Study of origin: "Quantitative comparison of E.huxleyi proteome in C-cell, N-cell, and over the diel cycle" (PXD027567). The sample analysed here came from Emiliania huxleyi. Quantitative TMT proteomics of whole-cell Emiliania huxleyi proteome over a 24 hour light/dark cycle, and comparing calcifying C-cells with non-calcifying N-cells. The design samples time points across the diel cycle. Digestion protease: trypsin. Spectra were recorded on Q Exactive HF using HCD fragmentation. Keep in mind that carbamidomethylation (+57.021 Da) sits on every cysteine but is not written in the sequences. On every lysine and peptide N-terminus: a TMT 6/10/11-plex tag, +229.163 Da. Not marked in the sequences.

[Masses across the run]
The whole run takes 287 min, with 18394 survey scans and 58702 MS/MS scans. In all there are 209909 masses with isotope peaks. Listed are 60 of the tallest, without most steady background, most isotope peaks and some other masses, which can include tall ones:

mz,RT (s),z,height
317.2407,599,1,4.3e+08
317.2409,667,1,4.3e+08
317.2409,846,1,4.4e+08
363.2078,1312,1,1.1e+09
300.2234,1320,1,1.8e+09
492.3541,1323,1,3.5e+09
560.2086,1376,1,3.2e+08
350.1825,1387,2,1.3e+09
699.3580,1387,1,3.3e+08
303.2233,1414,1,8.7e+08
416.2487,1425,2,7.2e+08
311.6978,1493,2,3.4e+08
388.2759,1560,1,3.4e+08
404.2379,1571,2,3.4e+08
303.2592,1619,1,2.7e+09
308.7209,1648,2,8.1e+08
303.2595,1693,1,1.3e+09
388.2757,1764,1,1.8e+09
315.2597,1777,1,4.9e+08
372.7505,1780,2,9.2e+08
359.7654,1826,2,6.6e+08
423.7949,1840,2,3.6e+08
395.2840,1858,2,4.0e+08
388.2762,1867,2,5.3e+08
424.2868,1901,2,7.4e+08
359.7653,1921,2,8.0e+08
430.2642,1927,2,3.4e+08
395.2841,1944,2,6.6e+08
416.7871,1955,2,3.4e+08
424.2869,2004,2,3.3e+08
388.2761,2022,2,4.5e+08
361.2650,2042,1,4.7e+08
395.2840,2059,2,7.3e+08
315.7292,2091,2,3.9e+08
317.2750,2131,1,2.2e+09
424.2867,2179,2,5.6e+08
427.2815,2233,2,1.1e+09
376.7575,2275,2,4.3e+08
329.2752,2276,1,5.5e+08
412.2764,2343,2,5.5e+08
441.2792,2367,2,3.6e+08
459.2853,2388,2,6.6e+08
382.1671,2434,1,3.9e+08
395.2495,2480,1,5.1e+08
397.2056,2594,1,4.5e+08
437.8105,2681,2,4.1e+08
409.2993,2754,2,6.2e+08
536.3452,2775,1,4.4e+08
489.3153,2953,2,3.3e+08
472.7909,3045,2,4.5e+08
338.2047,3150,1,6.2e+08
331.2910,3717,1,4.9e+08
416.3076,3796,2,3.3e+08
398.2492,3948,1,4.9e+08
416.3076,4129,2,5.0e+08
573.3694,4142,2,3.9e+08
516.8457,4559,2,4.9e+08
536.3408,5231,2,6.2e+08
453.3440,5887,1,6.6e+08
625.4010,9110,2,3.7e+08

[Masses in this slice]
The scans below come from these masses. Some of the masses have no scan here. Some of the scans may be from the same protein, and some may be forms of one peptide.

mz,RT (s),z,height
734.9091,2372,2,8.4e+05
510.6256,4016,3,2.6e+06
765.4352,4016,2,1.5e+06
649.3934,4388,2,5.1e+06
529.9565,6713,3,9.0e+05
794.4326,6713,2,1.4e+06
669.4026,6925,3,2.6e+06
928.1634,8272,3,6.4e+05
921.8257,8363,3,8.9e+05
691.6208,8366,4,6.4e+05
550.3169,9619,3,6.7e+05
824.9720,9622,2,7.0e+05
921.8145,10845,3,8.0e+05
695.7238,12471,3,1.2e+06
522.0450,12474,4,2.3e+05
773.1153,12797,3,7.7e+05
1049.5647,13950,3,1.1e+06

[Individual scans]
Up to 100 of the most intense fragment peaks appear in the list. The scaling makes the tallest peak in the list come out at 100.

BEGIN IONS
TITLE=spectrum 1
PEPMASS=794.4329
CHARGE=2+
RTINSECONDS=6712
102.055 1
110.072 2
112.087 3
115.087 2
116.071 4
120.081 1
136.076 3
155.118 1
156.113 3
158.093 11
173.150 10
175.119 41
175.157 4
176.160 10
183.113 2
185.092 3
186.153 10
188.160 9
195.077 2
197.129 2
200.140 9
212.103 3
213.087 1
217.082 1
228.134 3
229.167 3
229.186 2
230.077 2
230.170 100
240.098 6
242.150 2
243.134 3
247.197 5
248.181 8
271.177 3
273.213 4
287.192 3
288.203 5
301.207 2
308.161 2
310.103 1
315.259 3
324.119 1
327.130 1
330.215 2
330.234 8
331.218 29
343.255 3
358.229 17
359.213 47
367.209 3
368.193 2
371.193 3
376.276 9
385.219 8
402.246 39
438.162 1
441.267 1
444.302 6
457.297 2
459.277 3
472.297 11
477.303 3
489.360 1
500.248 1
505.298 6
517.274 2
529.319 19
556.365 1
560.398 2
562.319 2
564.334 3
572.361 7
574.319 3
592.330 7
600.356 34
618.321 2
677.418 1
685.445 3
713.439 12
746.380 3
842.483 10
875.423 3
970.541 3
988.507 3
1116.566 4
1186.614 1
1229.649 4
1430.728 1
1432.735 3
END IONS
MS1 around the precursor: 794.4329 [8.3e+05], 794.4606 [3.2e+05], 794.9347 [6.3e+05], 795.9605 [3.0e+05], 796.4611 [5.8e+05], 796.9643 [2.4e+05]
Candidate: ELGAIEQTDNLR - 0.99
Assigned peaks: 102.055: immonium E; 112.087: immonium R-NH3; 158.093: y1-NH3; 175.119: y1; 200.140: internal NL-CO; 217.082: internal TD; 228.134: internal NL; 230.077: internal DN; 230.170: intact tag; 242.150: internal LGA; 243.134: internal IE; 271.177: y2-NH3; 288.203: y2; 331.218: a1; 359.213: b1; 371.193: internal IEQ; 385.219: y3-NH3; 402.246: y3; 444.302: a2; 472.297: b2; 500.248: y4-NH3; 517.274: y4; 529.319: b3; 572.361: a4; 600.356: b4; 618.321: y5; 685.445: a5; 713.439: b5; 746.380: y6; 842.483: b6; 875.423: y7; 970.541: b7; 988.507: y8; 1116.566: y10; 1186.614: b9; 1229.649: y11

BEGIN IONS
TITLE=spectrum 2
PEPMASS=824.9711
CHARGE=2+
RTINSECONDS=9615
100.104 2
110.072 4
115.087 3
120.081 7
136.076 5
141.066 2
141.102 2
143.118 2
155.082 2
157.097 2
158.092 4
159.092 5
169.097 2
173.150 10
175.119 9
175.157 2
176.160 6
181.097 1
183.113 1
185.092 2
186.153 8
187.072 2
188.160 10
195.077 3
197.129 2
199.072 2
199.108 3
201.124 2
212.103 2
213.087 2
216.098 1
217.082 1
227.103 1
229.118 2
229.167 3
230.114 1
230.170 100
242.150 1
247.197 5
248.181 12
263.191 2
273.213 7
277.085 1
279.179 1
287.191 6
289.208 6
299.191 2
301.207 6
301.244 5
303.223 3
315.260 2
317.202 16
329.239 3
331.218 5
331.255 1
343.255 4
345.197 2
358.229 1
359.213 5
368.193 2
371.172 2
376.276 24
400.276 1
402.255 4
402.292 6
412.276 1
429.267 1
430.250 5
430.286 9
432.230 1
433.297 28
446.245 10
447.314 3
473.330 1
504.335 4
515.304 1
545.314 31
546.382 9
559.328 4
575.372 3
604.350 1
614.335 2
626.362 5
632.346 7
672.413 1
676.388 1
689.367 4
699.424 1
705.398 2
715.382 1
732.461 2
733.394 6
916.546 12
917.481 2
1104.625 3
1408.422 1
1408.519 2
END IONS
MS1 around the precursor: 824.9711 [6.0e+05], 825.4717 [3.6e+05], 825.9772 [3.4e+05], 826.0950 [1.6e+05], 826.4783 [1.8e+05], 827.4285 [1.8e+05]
Candidate: SLDSTPSWLGK - 0.99
Assigned peaks: 159.092: immonium W; 230.170: intact tag; 289.208: a1; 317.202: b1; 371.172: internal PSW; 376.276: y1; 402.292: a2; 412.276: b2-H2O; 430.286: b2; 433.297: y2; 545.314: b3; 546.382: y3; 604.350: a4; 614.335: b4-H2O; 632.346: b4; 705.398: a5; 715.382: b5-H2O; 732.461: y4; 733.394: b5; 916.546: y6; 917.481: b7; 1104.625: y8

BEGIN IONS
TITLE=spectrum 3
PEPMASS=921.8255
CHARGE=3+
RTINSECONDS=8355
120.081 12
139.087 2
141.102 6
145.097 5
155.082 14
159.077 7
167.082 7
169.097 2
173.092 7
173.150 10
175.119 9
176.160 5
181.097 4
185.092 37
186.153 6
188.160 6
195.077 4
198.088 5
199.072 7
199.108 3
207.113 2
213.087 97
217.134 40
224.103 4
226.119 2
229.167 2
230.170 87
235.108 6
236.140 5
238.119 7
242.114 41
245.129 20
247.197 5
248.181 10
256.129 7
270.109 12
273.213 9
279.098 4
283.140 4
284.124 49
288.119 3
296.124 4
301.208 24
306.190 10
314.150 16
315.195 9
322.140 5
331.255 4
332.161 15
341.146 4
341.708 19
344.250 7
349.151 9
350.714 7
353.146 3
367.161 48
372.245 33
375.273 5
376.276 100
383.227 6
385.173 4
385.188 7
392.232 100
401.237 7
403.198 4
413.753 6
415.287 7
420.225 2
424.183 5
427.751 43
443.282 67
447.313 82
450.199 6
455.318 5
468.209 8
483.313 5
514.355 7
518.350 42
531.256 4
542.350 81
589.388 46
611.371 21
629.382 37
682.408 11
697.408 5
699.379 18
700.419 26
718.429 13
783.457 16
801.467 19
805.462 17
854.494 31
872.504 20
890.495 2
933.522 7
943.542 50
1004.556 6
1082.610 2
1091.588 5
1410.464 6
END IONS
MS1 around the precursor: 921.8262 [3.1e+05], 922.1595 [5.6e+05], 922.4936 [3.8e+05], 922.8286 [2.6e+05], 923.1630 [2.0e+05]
Candidate: AAAVSATAAPDATTPFSAQSEAAAK - 0.99
Assigned peaks: 120.081: immonium F; 141.102: internal AP-CO; 145.097: internal AT-CO; 155.082: internal AT-H2O; 159.077: internal SA; 169.097: internal AP; 173.092: internal AT; 181.097: internal TP-H2O; 185.092: internal PD-CO; 199.108: internal TP; 207.113: internal FS-CO; 213.087: internal PD; 217.134: internal PF-CO; 230.170: intact tag; 235.108: internal FS; 245.129: internal PF; 270.109: internal DAT-H2O; 273.213: a1; 284.124: internal APD; 288.119: internal DAT; 301.208: b1; 314.150: internal PFS-H2O; 332.161: internal PFS; 344.250: a2; 350.714: y5-H2O²⁺; 372.245: b2; 376.276: y1; 385.173: internal PDAT; 403.198: internal PFSA; 415.287: a3; 443.282: b3; 447.313: y2; 514.355: a4; 518.350: y3; 531.256: internal PFSAQ; 542.350: b4; 589.388: y4; 611.371: b5-H2O; 629.382: b5; 682.408: b6-H2O; 700.419: b6; 718.429: y5; 783.457: b7-H2O; 801.467: b7; 805.462: y6; 854.494: b8-H2O; 872.504: b8; 933.522: y7; 943.542: b9; 1004.556: y8; 1091.588: y9

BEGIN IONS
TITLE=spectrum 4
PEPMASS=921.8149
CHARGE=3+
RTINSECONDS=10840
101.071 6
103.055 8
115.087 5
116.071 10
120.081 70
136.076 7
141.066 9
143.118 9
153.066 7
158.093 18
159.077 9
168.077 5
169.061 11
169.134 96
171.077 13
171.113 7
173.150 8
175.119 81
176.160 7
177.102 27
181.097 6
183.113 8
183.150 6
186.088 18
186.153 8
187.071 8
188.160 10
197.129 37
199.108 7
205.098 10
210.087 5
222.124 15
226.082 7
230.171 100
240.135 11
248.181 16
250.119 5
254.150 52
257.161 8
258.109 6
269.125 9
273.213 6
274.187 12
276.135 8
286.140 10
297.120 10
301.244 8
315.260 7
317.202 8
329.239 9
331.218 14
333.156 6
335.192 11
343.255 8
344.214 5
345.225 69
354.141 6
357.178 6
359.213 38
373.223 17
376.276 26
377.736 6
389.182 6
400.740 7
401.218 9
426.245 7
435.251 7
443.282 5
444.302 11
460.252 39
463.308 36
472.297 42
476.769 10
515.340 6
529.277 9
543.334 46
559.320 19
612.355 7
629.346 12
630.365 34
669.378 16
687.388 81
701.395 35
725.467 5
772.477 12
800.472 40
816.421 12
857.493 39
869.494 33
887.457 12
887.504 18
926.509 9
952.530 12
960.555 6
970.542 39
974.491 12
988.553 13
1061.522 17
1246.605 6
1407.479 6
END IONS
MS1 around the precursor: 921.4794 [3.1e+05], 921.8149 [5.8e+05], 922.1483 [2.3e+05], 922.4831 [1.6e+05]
Candidate: ELASGLSTPVGFQGGASSADAAVDAVR picked at isotope +1 - 0.99
Assigned peaks: 101.071: immonium Q; 120.081: immonium F; 141.066: internal AS-H2O; 143.118: internal GL-CO; 158.093: y1-NH3; 159.077: internal AS; 169.134: internal PV-CO; 171.113: internal GL; 175.119: y1; 177.102: internal GF-CO; 181.097: internal TP-H2O; 186.088: internal QG; 187.071: internal AD; 197.129: internal PV; 199.108: internal TP; 205.098: internal GF; 230.171: intact tag; 254.150: internal PVG; 257.161: y2-NH3; 258.109: internal ADA; 274.187: y2; 276.135: internal FQ; 286.140: internal STP; 331.218: a1; 333.156: internal GFQ; 345.225: y3; 357.178: internal DAAV; 359.213: b1; 401.218: internal PVGF; 444.302: a2; 460.252: y4; 472.297: b2; 515.340: a3; 529.277: internal PVGFQ; 543.334: b3; 559.320: y5; 612.355: b4-H2O; 630.365: b4; 669.378: b5-H2O; 687.388: b5; 701.395: y7; 772.477: a6; 800.472: b6; 816.421: y8; 869.494: b7-H2O; 887.457: y9; 887.504: b7; 960.555: a8; 970.542: b8-H2O; 974.491: y10; 988.553: b8; 1061.522: y11; 1246.605: y14

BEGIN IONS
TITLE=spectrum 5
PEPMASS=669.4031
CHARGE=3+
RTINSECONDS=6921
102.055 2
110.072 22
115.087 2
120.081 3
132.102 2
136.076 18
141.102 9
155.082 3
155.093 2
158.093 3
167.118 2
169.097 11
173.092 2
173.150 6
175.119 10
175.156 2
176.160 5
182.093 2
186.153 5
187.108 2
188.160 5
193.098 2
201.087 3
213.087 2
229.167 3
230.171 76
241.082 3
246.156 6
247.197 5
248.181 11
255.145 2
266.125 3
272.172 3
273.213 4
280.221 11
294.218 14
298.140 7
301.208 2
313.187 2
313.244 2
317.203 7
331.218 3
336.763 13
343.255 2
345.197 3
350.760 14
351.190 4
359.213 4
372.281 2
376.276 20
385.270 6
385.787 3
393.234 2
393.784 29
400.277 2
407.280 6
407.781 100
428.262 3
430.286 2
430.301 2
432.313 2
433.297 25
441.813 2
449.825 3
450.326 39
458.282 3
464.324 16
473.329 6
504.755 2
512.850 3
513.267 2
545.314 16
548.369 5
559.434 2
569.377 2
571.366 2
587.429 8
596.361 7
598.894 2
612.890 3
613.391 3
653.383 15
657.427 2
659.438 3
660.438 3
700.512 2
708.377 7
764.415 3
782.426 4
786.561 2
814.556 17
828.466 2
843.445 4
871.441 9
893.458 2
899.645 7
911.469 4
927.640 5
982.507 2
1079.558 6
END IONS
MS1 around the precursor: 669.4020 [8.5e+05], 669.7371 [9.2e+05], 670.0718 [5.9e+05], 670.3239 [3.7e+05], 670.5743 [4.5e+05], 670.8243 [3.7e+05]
Candidate: KLNIPAEEGYGK - 0.99
Assigned peaks: 102.055: immonium E; 136.076: immonium Y; 230.171: intact tag; 294.218: b1²⁺; 298.140: internal PAE; 350.760: b2²⁺; 376.276: y1; 407.781: b3²⁺; 433.297: y2; 464.324: b4²⁺; 512.850: b5²⁺; 548.369: b6²⁺; 559.434: a1; 587.429: b1; 596.361: y3; 612.890: b7²⁺; 613.391: b7²⁺ 13C; 653.383: y4; 700.512: b2; 764.415: y5-H2O; 782.426: y5; 786.561: a3; 814.556: b3; 893.458: y6-H2O; 899.645: a4; 911.469: y6; 927.640: b4; 982.507: y7; 1079.558: y8

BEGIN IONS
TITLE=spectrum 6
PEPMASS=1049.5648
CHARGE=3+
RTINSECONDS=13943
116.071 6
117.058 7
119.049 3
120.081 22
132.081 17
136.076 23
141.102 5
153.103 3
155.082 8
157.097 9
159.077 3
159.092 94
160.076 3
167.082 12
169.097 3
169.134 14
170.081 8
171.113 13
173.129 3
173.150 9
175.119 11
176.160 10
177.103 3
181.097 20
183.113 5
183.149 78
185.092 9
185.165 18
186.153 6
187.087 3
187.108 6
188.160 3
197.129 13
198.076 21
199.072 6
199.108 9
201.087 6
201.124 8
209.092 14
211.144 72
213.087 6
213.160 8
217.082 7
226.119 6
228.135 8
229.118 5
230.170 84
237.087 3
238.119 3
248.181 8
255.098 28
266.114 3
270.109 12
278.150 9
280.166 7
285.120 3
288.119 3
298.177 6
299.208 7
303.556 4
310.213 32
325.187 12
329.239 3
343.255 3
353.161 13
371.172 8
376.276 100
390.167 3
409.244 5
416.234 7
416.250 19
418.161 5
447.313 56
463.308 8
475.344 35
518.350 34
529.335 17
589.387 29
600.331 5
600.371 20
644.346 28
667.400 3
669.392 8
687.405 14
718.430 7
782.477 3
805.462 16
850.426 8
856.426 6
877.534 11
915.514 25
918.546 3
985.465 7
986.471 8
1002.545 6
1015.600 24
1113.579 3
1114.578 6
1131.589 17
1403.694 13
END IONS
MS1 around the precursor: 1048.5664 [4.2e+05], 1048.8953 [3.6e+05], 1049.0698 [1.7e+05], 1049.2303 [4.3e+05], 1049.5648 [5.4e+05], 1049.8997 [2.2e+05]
Candidate: WLASLDSEPSWLGGVGSGTPLSEAAAK picked at isotope +2 - 0.99
Assigned peaks: 159.092: immonium W; 228.135: internal LGG; 230.170: intact tag; 270.109: internal SEA-H2O; 280.166: internal PLS-H2O; 288.119: internal SEA; 298.177: internal PLS; 353.161: internal PSW-H2O; 371.172: internal PSW; 376.276: y1; 416.250: b1; 447.313: y2; 518.350: y3; 529.335: b2; 589.387: y4; 600.371: b3; 669.392: b4-H2O; 687.405: b4; 718.430: y5; 782.477: b5-H2O; 805.462: y6; 915.514: b6; 918.546: y7; 1002.545: b7; 1015.600: y8; 1113.579: b8-H2O; 1114.578: b8-H2O 13C; 1131.589: b8

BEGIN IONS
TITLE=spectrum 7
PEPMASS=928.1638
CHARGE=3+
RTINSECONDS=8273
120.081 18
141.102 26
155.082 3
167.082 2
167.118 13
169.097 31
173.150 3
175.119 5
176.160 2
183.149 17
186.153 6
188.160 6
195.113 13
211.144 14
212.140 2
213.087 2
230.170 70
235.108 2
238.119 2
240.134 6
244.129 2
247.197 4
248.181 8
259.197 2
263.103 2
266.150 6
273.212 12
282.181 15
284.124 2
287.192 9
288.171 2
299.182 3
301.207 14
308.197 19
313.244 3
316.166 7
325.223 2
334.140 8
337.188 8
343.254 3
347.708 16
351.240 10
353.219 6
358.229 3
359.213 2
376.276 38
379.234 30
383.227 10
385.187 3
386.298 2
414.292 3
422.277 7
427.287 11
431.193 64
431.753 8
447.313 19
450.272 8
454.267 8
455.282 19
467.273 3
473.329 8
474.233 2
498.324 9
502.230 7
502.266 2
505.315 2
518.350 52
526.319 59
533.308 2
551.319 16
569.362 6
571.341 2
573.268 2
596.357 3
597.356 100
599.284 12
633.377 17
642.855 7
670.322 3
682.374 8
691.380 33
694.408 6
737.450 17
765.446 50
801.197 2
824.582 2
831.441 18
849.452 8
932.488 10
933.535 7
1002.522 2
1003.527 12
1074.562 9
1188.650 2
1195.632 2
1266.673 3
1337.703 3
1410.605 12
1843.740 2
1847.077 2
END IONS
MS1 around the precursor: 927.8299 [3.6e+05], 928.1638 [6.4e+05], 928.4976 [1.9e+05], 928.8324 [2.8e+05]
Candidate: GPAAAPAPAFDAAPPLAAM(+15.99)SEDAAK - 0.90
Assigned peaks: 120.081: immonium F; 230.170: intact tag; 240.134: internal PAA; 259.197: a1; 266.150: internal PAP; 282.181: internal PLA; 287.192: b1; 308.197: internal PPL; 316.166: internal PAF; 334.140: internal AFD; 337.188: internal APAP; 353.219: internal PLAA; 376.276: y1; 379.234: internal APPL; 427.287: a3; 431.193: internal PAFD; 447.313: y2; 450.272: internal PPLAA; 455.282: b3; 498.324: a4; 502.230: internal PAFDA; 518.350: y3; 526.319: b4; 569.362: a5; 573.268: internal PAFDAA; 597.356: b5; 599.284: internal PAPAFD; 633.377: y4; 694.408: b6; 737.450: a7; 765.446: b7; 831.441: y6-H2O; 849.452: y6; 932.488: y7-CH4SO; 933.535: b9; 1003.527: y8-CH4SO; 1074.562: y9-CH4SO; 1195.632: b11; 1266.673: b12; 1337.703: b13

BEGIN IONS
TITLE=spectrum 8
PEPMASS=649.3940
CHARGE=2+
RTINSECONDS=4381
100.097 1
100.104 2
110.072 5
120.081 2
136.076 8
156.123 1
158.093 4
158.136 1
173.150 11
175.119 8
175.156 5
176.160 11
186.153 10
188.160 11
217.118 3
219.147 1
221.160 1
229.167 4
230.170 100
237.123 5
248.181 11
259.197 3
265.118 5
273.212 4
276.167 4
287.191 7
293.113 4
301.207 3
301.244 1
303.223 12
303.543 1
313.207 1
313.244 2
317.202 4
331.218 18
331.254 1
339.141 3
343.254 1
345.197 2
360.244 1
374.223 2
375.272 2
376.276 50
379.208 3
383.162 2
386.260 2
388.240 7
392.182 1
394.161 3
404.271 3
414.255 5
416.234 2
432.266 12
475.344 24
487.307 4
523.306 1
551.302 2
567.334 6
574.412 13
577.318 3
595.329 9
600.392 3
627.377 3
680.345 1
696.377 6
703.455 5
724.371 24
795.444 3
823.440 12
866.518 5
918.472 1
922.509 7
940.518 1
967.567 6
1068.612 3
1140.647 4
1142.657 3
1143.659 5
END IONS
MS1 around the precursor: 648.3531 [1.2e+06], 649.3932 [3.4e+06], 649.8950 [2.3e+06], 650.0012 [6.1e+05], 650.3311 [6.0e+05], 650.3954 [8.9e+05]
Candidate: TTYEVVK - 0.99
Assigned peaks: 136.076: immonium Y; 230.170: intact tag; 237.123: internal TY-CO; 265.118: internal TY; 293.113: internal YE; 303.223: a1; 331.218: b1; 376.276: y1; 392.182: internal YEV; 394.161: internal TYE; 404.271: a2; 414.255: b2-H2O; 432.266: b2; 475.344: y2; 567.334: a3; 574.412: y3; 577.318: b3-H2O; 595.329: b3; 696.377: a4; 703.455: y4; 724.371: b4; 795.444: a5; 823.440: b5; 866.518: y5; 922.509: b6; 967.567: y6

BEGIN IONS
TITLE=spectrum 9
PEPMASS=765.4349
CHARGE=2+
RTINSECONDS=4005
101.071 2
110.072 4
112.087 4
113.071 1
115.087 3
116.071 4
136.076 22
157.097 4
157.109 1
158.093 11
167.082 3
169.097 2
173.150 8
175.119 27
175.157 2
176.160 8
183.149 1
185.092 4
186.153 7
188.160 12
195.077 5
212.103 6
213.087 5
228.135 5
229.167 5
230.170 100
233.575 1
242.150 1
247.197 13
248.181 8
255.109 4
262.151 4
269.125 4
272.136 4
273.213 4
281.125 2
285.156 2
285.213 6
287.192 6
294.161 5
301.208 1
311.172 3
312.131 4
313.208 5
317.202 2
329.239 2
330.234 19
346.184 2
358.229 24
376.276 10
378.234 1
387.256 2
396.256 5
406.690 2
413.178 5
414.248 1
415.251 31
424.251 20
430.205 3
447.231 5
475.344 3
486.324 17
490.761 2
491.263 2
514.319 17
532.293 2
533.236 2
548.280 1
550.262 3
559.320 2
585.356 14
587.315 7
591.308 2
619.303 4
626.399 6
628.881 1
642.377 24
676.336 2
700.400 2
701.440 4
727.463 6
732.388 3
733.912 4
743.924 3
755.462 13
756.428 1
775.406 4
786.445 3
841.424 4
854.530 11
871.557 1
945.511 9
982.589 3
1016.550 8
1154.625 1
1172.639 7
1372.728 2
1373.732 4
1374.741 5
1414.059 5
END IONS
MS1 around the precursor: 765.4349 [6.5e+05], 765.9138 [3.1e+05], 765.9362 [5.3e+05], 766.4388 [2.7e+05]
Candidate: QGVAGIVQTTGNR - 0.99
Assigned peaks: 101.071: immonium Q; 112.087: immonium R-NH3; 157.109: y1-H2O; 158.093: y1-NH3; 175.119: y1; 228.135: internal GVA; 230.170: intact tag; 242.150: internal AGI; 272.136: y2-NH3; 285.156: internal GVAG; 330.234: a1; 346.184: y3; 358.229: b1; 387.256: a2; 415.251: b2; 430.205: y4-NH3; 447.231: y4; 486.324: a3; 514.319: b3; 548.280: y5; 585.356: b4; 642.377: b5; 676.336: y6; 727.463: a6; 755.462: b6; 756.428: parent-H2O²⁺; 775.406: y7; 854.530: b7; 945.511: y9; 982.589: b8; 1016.550: y10; 1154.625: y12-H2O; 1172.639: y12

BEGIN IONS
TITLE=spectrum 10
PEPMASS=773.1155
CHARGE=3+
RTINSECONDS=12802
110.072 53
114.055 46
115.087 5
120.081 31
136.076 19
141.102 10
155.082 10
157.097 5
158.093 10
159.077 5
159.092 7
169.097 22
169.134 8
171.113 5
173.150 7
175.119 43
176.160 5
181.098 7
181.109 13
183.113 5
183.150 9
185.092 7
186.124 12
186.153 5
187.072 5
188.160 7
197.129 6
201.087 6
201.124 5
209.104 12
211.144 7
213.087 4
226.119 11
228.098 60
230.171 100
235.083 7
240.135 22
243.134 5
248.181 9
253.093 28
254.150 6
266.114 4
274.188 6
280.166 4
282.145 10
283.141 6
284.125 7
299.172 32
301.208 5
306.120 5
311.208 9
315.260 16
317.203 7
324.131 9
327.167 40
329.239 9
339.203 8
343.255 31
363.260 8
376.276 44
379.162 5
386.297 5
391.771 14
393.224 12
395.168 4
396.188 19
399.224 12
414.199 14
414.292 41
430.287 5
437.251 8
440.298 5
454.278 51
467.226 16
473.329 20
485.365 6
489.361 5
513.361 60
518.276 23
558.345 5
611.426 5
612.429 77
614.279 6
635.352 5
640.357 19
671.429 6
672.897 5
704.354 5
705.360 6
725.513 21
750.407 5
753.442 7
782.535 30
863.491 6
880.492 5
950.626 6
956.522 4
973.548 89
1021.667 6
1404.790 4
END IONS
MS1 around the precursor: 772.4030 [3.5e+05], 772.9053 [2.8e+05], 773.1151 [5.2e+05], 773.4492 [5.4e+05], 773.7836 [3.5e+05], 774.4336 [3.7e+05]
Candidate: LAVVIGPAAAHDPAAVLEFAR - 0.99
Assigned peaks: 110.072: immonium H; 120.081: immonium F; 158.093: y1-NH3; 175.119: y1; 226.119: internal GPA; 230.171: intact tag; 240.135: internal PAA; 284.125: internal DPA; 315.260: a1; 324.131: internal AHD; 339.203: internal IGPA; 343.255: b1; 386.297: a2; 393.224: y3; 395.168: internal AAHD; 414.292: b2; 485.365: a3; 513.361: b3; 612.429: b4; 635.352: y5; 672.897: b12²⁺; 725.513: b5; 782.535: b6; 950.626: b8; 956.522: y9-NH3; 973.548: y9; 1021.667: b9

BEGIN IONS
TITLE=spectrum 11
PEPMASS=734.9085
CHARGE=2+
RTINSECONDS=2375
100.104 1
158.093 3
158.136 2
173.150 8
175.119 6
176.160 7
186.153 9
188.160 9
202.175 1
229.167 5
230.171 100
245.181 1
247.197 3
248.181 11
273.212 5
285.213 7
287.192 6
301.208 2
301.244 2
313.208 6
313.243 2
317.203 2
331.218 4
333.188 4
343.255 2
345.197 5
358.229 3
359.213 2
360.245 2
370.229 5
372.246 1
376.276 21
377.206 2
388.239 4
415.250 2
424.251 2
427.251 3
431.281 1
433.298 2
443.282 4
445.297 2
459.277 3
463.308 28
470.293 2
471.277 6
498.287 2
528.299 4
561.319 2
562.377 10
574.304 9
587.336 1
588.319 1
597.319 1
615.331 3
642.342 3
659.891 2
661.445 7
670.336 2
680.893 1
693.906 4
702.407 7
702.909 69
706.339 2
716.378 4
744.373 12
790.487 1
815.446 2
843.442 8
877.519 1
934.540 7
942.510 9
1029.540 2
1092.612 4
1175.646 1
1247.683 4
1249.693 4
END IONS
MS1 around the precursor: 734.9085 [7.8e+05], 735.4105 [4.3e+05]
Candidate: M(+15.99)GTGSEVVSK - 0.99
Assigned peaks: 230.171: intact tag; 370.229: b2-CH4SO; 376.276: y1; 377.206: b1; 445.297: y2-H2O; 463.308: y2; 471.277: b3-CH4SO; 528.299: b4-CH4SO; 562.377: y3; 615.331: b5-CH4SO; 661.445: y4; 702.909: parent-CH4SO²⁺; 744.373: b6-CH4SO; 790.487: y5; 843.442: b7-CH4SO; 877.519: y6; 934.540: y7; 942.510: b8-CH4SO; 1029.540: b9-CH4SO; 1092.612: y9

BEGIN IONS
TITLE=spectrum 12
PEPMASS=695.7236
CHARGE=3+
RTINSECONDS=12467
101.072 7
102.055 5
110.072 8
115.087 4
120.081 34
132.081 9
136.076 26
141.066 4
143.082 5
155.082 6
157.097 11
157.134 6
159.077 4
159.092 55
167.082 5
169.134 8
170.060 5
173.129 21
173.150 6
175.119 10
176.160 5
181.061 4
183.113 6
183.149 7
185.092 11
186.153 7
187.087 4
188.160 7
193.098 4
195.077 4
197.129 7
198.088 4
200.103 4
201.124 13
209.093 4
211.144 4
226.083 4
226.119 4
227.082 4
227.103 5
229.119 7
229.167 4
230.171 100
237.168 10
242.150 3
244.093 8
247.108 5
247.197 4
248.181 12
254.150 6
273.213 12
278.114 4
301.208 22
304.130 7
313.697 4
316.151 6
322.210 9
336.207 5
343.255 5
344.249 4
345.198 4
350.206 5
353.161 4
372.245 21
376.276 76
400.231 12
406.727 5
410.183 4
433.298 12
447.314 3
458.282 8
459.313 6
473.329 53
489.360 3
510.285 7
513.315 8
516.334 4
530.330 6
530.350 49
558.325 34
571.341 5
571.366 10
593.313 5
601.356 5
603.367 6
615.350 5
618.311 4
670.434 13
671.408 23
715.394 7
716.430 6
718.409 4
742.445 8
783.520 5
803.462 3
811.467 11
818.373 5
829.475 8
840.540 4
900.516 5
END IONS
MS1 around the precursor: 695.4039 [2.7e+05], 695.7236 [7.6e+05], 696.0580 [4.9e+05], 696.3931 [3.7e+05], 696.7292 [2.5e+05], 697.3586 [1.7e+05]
Candidate: AAWLASLDQPSWGPK - 0.99
Assigned peaks: 101.072: immonium Q; 159.092: immonium W; 230.171: intact tag; 237.168: y2²⁺; 273.213: a1; 301.208: b1; 316.151: internal SLD; 344.249: a2; 350.206: y4-NH3²⁺; 372.245: b2; 376.276: y1; 473.329: y2; 530.330: a3; 530.350: y3; 558.325: b3; 671.408: b4; 716.430: y4; 742.445: b5; 803.462: y5; 811.467: b6-H2O; 829.475: b6; 900.516: y6

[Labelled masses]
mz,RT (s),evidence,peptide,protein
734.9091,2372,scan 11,M(+15.99)GTGSEVVSK,peptidylprolyl isomerase (A0A6V2U0Q5)
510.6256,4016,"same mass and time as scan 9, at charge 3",QGVAGIVQTTGNR,3-deoxy-7-phosphoheptulonate synthase (A0A7S3WHH6)
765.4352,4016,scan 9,QGVAGIVQTTGNR,3-deoxy-7-phosphoheptulonate synthase (A0A7S3WHH6)
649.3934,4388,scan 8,TTYEVVK,peptidylprolyl isomerase (A0A6V2U0Q5)
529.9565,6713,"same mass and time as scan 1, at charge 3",ELGAIEQTDNLR,3-deoxy-7-phosphoheptulonate synthase (A0A7S3WHH6)
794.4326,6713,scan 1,ELGAIEQTDNLR,3-deoxy-7-phosphoheptulonate synthase (A0A7S3WHH6)
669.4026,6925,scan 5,KLNIPAEEGYGK,peptidylprolyl isomerase (A0A6V2U0Q5)
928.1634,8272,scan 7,GPAAAPAPAFDAAPPLAAM(+15.99)SEDAAK,Uncharacterized protein (R1DGI5)
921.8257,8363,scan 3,AAAVSATAAPDATTPFSAQSEAAAK,Uncharacterized protein (R1DGI5)
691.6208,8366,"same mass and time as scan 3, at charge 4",AAAVSATAAPDATTPFSAQSEAAAK,Uncharacterized protein (R1DGI5)
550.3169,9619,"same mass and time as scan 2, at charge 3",SLDSTPSWLGK,Uncharacterized protein (R1DGI5)
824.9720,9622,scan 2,SLDSTPSWLGK,Uncharacterized protein (R1DGI5)
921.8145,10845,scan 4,ELASGLSTPVGFQGGASSADAAVDAVR picked at isotope +1,3-deoxy-7-phosphoheptulonate synthase (A0A7S3WHH6)
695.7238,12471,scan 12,AAWLASLDQPSWGPK,Uncharacterized protein (R1DGI5)
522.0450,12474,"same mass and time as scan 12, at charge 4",AAWLASLDQPSWGPK,Uncharacterized protein (R1DGI5)
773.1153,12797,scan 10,LAVVIGPAAAHDPAAVLEFAR,3-deoxy-7-phosphoheptulonate synthase (A0A7S3WHH6)
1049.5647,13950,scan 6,WLASLDSEPSWLGGVGSGTPLSEAAAK picked at isotope +2,Uncharacterized protein (R1DGI5)

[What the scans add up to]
- Scans 1, 4, 9 and 10: 4 peptides of 3-deoxy-7-phosphoheptulonate synthase (EHUX00137_LOCUS21423, A0A7S3WHH6). These scans cover residues 66-86, 227-239, 378-389 and 567-593 of its 605 residues.
- Scans 2, 3, 6, 7 and 12: 5 peptides of Uncharacterized protein (EMIHUDRAFT_455541, R1DGI5). These scans cover residues 8-47, 87-113, 130-154 and 160-170 of its 216 residues.
- Scans 5, 8 and 11: 3 peptides of peptidylprolyl isomerase (EHUX00137_LOCUS31794, A0A6V2U0Q5). These scans cover residues 24-40 and 97-108 of its 139 residues.